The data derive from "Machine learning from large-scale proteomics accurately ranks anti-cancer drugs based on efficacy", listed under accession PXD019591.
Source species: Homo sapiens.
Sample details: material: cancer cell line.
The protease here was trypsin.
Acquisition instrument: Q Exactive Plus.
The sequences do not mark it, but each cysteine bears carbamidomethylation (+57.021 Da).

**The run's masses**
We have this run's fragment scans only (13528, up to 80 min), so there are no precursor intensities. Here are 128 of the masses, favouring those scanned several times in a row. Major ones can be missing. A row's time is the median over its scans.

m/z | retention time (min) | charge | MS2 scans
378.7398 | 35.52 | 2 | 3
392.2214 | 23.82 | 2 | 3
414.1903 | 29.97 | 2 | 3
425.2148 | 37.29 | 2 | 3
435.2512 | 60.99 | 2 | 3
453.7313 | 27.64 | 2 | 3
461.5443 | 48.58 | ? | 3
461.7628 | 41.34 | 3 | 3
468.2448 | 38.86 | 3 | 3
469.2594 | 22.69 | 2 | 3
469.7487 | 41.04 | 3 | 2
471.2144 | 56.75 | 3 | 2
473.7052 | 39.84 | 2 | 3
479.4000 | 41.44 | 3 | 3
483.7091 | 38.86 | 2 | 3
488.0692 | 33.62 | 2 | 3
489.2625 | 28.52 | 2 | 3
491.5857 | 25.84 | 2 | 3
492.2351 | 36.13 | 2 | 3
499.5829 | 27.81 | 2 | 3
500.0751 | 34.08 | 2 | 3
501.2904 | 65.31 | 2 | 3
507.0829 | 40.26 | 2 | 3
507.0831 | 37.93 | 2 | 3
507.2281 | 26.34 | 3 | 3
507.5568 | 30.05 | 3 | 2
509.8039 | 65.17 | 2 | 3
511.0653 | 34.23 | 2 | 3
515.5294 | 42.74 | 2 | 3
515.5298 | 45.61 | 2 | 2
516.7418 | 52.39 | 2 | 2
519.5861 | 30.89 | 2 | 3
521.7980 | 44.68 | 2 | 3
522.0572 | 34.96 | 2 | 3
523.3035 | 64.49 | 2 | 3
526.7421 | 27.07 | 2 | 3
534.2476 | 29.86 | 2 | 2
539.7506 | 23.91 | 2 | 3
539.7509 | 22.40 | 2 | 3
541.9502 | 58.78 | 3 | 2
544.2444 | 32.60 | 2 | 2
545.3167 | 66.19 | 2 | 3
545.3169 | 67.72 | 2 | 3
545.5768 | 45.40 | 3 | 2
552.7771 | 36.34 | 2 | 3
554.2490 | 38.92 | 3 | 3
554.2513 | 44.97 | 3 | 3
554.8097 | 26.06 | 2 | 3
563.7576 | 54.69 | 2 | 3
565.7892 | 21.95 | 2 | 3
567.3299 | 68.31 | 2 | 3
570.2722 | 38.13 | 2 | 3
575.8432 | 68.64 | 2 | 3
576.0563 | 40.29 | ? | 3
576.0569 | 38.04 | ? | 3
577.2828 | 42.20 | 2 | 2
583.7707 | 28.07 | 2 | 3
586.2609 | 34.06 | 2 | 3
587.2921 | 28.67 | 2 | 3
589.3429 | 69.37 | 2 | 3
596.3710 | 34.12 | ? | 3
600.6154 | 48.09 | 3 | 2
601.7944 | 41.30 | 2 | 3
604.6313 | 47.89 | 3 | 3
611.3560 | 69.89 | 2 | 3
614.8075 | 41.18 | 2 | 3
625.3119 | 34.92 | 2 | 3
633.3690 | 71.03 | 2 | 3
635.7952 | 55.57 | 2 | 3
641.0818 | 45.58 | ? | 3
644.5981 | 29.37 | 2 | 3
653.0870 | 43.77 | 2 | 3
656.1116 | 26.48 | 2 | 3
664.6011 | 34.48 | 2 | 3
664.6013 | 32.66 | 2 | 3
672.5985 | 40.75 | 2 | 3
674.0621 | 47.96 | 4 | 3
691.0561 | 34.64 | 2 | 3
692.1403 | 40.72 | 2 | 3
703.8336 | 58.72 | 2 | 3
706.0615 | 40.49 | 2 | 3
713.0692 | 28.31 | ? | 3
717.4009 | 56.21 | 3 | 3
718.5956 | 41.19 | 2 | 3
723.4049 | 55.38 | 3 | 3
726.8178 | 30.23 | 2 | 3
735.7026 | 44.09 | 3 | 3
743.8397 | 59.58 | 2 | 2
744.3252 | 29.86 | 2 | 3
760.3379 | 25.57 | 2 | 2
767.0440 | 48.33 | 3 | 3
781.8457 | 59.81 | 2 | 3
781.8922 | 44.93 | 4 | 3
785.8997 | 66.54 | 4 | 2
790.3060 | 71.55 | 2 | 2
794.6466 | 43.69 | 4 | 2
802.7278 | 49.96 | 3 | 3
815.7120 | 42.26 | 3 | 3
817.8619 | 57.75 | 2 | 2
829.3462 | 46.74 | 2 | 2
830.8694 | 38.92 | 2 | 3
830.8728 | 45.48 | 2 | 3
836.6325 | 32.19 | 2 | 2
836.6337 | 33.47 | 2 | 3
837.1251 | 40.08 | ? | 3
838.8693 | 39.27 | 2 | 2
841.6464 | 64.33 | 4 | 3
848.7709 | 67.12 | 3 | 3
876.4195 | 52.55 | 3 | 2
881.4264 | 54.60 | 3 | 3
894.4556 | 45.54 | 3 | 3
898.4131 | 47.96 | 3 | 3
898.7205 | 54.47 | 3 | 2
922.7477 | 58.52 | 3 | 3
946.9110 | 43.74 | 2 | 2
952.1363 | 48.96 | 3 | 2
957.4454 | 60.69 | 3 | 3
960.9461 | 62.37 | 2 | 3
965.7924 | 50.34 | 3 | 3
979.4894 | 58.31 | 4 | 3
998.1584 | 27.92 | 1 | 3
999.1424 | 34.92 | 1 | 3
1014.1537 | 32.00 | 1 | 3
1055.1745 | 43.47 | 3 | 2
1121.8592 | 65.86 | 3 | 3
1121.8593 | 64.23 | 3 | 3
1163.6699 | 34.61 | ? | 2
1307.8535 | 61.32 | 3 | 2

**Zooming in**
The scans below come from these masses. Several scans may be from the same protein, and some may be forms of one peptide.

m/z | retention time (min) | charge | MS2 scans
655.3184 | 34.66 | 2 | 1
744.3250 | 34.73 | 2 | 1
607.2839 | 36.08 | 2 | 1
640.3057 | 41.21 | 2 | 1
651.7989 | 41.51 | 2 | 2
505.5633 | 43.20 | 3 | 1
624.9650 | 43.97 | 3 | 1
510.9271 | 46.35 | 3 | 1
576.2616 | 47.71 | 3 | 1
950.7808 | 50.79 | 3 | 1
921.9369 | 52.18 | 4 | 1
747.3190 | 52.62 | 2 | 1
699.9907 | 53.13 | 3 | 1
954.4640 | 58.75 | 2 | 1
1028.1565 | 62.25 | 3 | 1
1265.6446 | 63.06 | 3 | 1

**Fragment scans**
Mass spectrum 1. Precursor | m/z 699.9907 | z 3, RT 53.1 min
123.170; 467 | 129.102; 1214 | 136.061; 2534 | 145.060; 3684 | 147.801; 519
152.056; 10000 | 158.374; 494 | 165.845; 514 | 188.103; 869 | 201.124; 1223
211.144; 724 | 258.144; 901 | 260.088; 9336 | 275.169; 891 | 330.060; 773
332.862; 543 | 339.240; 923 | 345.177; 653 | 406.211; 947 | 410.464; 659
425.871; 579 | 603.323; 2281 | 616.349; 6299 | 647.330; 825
Annotated peaks:
* 275.17 = y2
* 406.21 = y3
* 616.35 = y5
* 647.33 = y11^2
* 145.06 = b2
* 260.09 = b3
* 129.10 = y1-18
* 258.14 = y2-17
* 211.14 = int(PL)
* 339.24 = int(PLK)
Possible sequences:
* SGDLGDMEPLKGTT(+79.97)PLMQK [60%]
* SGDLGDMEPLKGT(+79.97)TPLMQK [30%]
Same sequence; the site is what is uncertain.

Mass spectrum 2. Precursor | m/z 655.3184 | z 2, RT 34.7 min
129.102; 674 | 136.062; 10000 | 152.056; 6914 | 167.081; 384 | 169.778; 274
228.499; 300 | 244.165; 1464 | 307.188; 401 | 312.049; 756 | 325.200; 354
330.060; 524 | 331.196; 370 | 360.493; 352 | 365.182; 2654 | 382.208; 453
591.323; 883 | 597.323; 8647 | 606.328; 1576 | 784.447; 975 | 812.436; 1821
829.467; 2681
Annotated peaks:
* 244.17 = y2
* 331.20 = y3
* 325.20 = b3
* 812.44 = b8
* 129.10 = y1-18
* 307.19 = b3-18
* 784.45 = a8
* 606.33 = prec-98^2
Possible sequences:
* APRPFGSVS(+79.97)SPK [65%]
* APRPFGSVSS(+79.97)PK [15%]
* APRPFGS(+79.97)VSSPK [10%]
Same sequence; the site is what is uncertain.

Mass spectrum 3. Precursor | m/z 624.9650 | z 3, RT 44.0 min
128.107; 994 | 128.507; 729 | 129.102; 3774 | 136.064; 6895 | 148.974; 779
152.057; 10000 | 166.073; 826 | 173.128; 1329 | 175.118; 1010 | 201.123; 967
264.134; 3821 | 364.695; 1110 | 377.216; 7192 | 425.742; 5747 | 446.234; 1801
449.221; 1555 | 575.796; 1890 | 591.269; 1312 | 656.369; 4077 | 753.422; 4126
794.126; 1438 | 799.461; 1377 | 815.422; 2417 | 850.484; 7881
Annotated peaks:
* 175.12 = y1
* 446.23 = y4
* 656.37 = y6
* 753.42 = y7
* 377.22 = y7^2
* 850.48 = y8
* 425.74 = y8^2
* 591.27 = b5
Possible sequences:
* VPS(+79.97)RAPS(+79.97)PAPPPLPSSR [90%]

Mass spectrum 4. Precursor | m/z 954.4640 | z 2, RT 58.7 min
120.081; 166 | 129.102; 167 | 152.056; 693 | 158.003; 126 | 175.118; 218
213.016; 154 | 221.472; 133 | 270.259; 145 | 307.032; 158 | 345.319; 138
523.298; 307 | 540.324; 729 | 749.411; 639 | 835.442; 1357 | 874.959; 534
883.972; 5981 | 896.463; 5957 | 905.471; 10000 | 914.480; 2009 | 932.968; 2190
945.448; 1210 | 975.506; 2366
Annotated peaks: none made
Possible sequences: unassigned

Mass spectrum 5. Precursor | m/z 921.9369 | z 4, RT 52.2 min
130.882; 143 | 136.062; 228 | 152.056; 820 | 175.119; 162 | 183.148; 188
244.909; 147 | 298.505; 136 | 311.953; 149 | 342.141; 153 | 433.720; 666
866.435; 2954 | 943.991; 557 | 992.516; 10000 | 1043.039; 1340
Annotated peaks:
* 175.12 = y1
* 866.44 = y7
* 433.72 = y7^2
* 943.99 = y16^2
* 992.52 = y17^2
* 1043.04 = y18^2
Possible sequences:
* ITSVS(+79.97)TGNLCTEEQTPPPRPEAYPIPTQTYTR [15%]
* ITS(+79.97)VSTGNLCTEEQTPPPRPEAYPIPTQTYTR [15%]
* IT(+79.97)SVSTGNLCTEEQTPPPRPEAYPIPTQTYTR [10%]
* ITSVST(+79.97)GNLCTEEQTPPPRPEAYPIPTQTYTR [10%]
Same sequence; the site is what is uncertain.

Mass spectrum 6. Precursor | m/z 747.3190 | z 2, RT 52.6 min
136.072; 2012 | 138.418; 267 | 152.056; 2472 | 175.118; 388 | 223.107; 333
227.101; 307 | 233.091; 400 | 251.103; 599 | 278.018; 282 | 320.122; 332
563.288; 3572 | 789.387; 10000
Annotated peaks:
* 175.12 = y1
* 563.29 = y5
* 789.39 = y7
* 251.10 = b2
* 233.09 = b2-18
* 320.12 = b3-18
* 223.11 = a2
* 227.10 = int(PE)
Possible sequences:
* YSSSS(+79.97)IPEPFGSR [35%]
* YSS(+79.97)SSIPEPFGSR [30%]
* YSSS(+79.97)SIPEPFGSR [20%]
* YS(+79.97)SSSIPEPFGSR [5%]
Same sequence; the site is what is uncertain.

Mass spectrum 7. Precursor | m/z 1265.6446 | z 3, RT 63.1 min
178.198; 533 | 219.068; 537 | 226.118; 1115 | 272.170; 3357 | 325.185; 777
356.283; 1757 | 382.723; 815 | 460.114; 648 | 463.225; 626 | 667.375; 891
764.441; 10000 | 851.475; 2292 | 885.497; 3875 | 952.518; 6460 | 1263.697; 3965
Annotated peaks:
* 272.17 = y2
* 667.38 = y6
* 764.44 = y7
* 382.72 = y7^2
* 851.48 = y8
* 952.52 = y9
* 1263.70 = y12
* 885.50 = y17-98^2
* 226.12 = int(PQ)
* 325.19 = int(PQV)
Possible sequences:
* EVTPILAQTQSSGPQTSTTPQVLS(+79.97)PTITSPPNALPR [60%]

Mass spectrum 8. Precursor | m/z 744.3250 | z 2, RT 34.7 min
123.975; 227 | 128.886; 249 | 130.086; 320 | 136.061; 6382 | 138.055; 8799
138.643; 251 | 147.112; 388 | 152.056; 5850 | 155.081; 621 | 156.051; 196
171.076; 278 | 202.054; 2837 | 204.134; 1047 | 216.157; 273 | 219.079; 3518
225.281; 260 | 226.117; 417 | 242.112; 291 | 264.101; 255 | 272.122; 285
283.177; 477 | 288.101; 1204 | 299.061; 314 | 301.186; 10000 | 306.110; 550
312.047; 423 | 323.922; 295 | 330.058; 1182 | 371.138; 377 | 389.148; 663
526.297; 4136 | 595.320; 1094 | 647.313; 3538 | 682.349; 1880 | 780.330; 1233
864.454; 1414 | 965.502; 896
Annotated peaks:
* 147.11 = y1
* 204.13 = y2
* 301.19 = y3
* 526.30 = y5
* 780.33 = y7
* 219.08 = b2
* 306.11 = b3
* 130.09 = y1-17
* 283.18 = y3-18
* 595.32 = y6-98
* 682.35 = y7-98
* 155.08 = b2-64
* 242.11 = b3-64
* 288.10 = b3-18
* 389.15 = b4-18
* 226.12 = int(PQ)
Possible sequences:
* AM(+15.99)STTSISS(+79.97)PQPGK [90%]
* AM(+15.99)STTSIS(+79.97)SPQPGK [5%]
Same sequence; the site is what is uncertain.

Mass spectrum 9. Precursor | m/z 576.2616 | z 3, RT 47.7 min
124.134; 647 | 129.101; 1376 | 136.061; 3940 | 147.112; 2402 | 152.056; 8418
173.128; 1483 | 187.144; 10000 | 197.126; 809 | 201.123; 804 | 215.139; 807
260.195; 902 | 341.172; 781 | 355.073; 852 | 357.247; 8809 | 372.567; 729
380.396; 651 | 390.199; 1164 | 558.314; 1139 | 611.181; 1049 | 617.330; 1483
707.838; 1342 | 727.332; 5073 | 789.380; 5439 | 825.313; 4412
Annotated peaks:
* 147.11 = y1
* 260.20 = y2
* 357.25 = y3
* 617.33 = y5
* 789.38 = y7
* 215.14 = b2
* 825.31 = b7
* 129.10 = y1-18
* 707.84 = y13-98^2
* 197.13 = b2-18
* 727.33 = b7-98
* 187.14 = a2
Possible sequences:
* TLDRS(+79.97)GDLGDMEPLK [95%]

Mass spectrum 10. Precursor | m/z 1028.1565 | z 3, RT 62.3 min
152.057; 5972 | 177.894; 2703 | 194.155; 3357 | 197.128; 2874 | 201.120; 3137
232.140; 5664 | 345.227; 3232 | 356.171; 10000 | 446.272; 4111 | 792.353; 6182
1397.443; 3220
Annotated peaks:
* 232.14 = y2
* 345.23 = y3
* 446.27 = y4
* 201.12 = b2
Possible sequences:
* TVQPVAM(+15.99)GPDGLPVDASSVSNNY(+79.97)IQTLGR [40%]
* TVQPVAM(+15.99)GPDGLPVDASSVS(+79.97)NNYIQTLGR [10%]
Same sequence; the site is what is uncertain.

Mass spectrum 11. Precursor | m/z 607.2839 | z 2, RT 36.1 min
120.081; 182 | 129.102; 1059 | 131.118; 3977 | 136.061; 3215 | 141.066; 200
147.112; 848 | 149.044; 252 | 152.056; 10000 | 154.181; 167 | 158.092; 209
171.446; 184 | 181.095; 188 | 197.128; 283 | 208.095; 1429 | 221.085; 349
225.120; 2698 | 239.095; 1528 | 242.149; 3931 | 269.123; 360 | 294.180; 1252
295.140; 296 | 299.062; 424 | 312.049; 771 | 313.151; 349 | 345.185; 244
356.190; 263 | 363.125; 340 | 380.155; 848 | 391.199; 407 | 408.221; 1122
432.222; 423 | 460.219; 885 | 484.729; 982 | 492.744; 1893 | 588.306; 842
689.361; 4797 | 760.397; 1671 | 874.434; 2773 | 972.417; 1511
Annotated peaks:
* 147.11 = y1
* 294.18 = y2
* 408.22 = y3
* 972.42 = y8
* 242.15 = b2
* 356.19 = b3
* 129.10 = y1-18
* 391.20 = y3-17
* 588.31 = y5-18
* 689.36 = y6-98
* 345.19 = y6-98^2
* 760.40 = y7-98
* 874.43 = y8-98
* 225.12 = b2-17
* 295.14 = int(PTN-18)
* 313.15 = int(PTN)
* 460.22 = int(PTNF)
* 120.08 = imm(F)
Possible sequences:
* LQNAT(+79.97)PTNFK [95%]

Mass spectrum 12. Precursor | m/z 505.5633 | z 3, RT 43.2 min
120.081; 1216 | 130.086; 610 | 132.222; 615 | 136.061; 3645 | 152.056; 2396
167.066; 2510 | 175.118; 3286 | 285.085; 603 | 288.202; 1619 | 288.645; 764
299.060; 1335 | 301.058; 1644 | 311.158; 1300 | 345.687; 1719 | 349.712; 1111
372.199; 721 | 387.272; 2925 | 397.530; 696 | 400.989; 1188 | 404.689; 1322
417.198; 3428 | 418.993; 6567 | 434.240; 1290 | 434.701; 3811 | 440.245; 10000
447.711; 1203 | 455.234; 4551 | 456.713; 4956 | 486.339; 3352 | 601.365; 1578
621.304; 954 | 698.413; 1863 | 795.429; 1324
Annotated peaks:
* 175.12 = y1
* 288.20 = y2
* 387.27 = y3
* 486.34 = y4
* 601.37 = y5
* 698.41 = y6
* 349.71 = y6^2
* 372.20 = b3
* 455.23 = b4-98
Possible sequences:
* SRQT(+79.97)PS(+79.97)PDVVLR [95%]

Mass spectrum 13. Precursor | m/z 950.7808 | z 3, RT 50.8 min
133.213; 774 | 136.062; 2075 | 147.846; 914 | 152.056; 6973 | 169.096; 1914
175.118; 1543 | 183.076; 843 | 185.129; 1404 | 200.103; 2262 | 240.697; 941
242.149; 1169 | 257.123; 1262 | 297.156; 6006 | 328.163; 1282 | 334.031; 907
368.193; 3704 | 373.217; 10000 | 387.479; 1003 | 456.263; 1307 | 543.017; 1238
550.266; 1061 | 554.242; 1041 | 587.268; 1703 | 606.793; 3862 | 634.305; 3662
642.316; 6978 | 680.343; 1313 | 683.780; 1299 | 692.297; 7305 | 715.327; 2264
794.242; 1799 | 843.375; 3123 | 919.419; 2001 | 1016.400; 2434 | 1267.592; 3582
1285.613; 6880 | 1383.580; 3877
Annotated peaks:
* 175.12 = y1
* 373.22 = y3
* 554.24 = y4
* 1016.40 = y9
* 1383.58 = y13
* 692.30 = y13^2
* 587.27 = b5
* 715.33 = b6
* 843.38 = b7
* 456.26 = y4-98
* 1285.61 = y13-98
* 683.78 = y13-17^2
* 169.10 = int(AP)
* 185.13 = int(AL)
* 200.10 = int(QA)
* 242.15 = int(QL)
* 257.12 = int(QQ)
* 297.16 = int(PAQ)
* 328.16 = int(QQA)
* 368.19 = int(APAQ)
Possible sequences:
* ISEEQQQLQQALAPAQASSNSST(+79.97)PTR [65%]
* ISEEQQQLQQALAPAQASSNSS(+79.97)TPTR [5%]
* ISEEQQQLQQALAPAQASSNS(+79.97)STPTR [5%]
* ISEEQQQLQQALAPAQAS(+79.97)SNSSTPTR [5%]
Same sequence; the site is what is uncertain.

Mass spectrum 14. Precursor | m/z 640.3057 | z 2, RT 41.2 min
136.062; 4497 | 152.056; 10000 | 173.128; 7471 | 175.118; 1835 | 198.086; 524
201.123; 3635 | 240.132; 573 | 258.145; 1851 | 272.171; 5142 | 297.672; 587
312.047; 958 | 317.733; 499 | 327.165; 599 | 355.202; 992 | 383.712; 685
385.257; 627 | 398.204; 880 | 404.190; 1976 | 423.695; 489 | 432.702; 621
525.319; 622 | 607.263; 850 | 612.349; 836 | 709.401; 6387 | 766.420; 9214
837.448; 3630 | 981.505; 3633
Annotated peaks:
* 175.12 = y1
* 272.17 = y2
* 385.26 = y3
* 404.19 = y7^2
* 432.70 = y8^2
* 201.12 = b2
* 258.15 = b3
* 612.35 = y6-98
* 709.40 = y7-98
* 355.20 = y7-98^2
* 766.42 = y8-98
* 383.71 = y8-98^2
* 423.70 = y8-18^2
* 837.45 = y9-98
* 981.51 = y11-98
* 240.13 = b3-18
* 327.17 = b4-18
* 398.20 = b5-18
* 173.13 = a2
Possible sequences:
* SLGSAGPS(+79.97)GTLPR [80%]
* SLGSAGPSGT(+79.97)LPR [20%]
Same sequence; the site is what is uncertain.

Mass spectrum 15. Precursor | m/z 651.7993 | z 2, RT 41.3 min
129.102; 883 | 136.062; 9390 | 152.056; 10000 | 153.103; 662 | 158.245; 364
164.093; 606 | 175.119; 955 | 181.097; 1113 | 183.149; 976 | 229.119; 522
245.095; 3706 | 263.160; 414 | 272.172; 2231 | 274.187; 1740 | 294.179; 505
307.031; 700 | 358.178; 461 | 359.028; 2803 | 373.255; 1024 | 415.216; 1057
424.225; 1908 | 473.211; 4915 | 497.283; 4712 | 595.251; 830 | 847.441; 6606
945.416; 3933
Annotated peaks:
* 175.12 = y1
* 272.17 = y2
* 497.28 = y4
* 945.42 = y8
* 473.21 = y8^2
* 595.25 = y10^2
* 358.18 = b3
* 847.44 = y8-98
* 424.23 = y8-98^2
* 294.18 = b3-64
* 183.15 = a2
* 245.10 = int(PM(+15.99))
Possible sequences:
* IPM(+15.99)PPSS(+79.97)PQPR [80%]
* IPM(+15.99)PPS(+79.97)SPQPR [20%]
Same sequence; the site is what is uncertain.

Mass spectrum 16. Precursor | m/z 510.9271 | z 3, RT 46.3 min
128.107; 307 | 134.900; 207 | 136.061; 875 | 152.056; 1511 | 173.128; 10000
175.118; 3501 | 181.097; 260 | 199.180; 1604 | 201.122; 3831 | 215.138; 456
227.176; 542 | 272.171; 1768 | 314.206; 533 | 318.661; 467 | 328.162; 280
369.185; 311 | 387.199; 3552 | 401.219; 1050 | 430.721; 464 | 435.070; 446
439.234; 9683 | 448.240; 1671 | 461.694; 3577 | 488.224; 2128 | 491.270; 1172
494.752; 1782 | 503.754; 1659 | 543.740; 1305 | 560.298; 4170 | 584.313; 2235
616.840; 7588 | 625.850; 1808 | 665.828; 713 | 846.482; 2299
Annotated peaks:
* 175.12 = y1
* 387.20 = y3
* 488.22 = y8^2
* 665.83 = y11^2
* 201.12 = b2
* 314.21 = b3
* 369.19 = y3-18
* 439.23 = y8-98^2
* 503.75 = y9-98^2
* 543.74 = y9-18^2
* 560.30 = y10-98^2
* 616.84 = y11-98^2
* 173.13 = a2
* 199.18 = int(LL-28)
* 227.18 = int(LL)
Possible sequences:
* SLLLEPPRGT(+79.97)PDR [99%]

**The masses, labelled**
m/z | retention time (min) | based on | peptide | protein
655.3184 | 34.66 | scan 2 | APRPFGSVS(+79.97)SPK (site uncertain) | PDLIM5
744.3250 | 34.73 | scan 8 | AM(+15.99)STTSISS(+79.97)PQPGK (site uncertain) | DBNL
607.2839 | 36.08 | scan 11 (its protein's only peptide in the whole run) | LQNAT(+79.97)PTNFK | TEX10 (rests on one peptide)
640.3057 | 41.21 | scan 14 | SLGSAGPS(+79.97)GTLPR (site uncertain) | PPP1R13L
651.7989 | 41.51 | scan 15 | IPM(+15.99)PPSS(+79.97)PQPR (site uncertain) | PPP1R13L
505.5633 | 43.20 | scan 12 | SRQT(+79.97)PS(+79.97)PDVVLR | LIMCH1
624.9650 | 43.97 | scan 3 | VPS(+79.97)RAPS(+79.97)PAPPPLPSSR | BAIAP2L2
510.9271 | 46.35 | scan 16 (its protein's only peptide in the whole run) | SLLLEPPRGT(+79.97)PDR | KLHL22 (rests on one peptide)
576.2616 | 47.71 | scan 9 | TLDRS(+79.97)GDLGDMEPLK | CTNND1
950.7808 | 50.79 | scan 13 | ISEEQQQLQQALAPAQASSNSST(+79.97)PTR (site uncertain) | GOLGA4
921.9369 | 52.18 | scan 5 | ITSVS(+79.97)TGNLCTEEQTPPPRPEAYPIPTQTYTR (only a guess) | AFDN, if the peptide is right
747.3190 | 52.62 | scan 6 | YSSSS(+79.97)IPEPFGSR (site uncertain) | PPP1R13L
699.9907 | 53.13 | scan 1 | SGDLGDMEPLKGTT(+79.97)PLMQK (site uncertain) | a variant or close relative of CTNND1
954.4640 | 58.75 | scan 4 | no label | -
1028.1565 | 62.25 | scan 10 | TVQPVAM(+15.99)GPDGLPVDASSVSNNY(+79.97)IQTLGR (only a guess) | CTNND1, if the peptide is right
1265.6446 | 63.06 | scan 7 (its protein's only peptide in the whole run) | EVTPILAQTQSSGPQTSTTPQVLS(+79.97)PTITSPPNALPR (uncertain) | CDC27, if the peptide is right (rests on one peptide)

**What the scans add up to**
- Scans 1 and 9: 2 peptides of Catenin delta-1 (CTNND1, O60716) or of its close relatives. Scan 10 may belong here too.
- Scans 6, 14 and 15: 3 peptides of RelA-associated inhibitor (PPP1R13L, Q8WUF5). These scans cover residues 70-82, 332-344 and 352-362 of its 828 residues.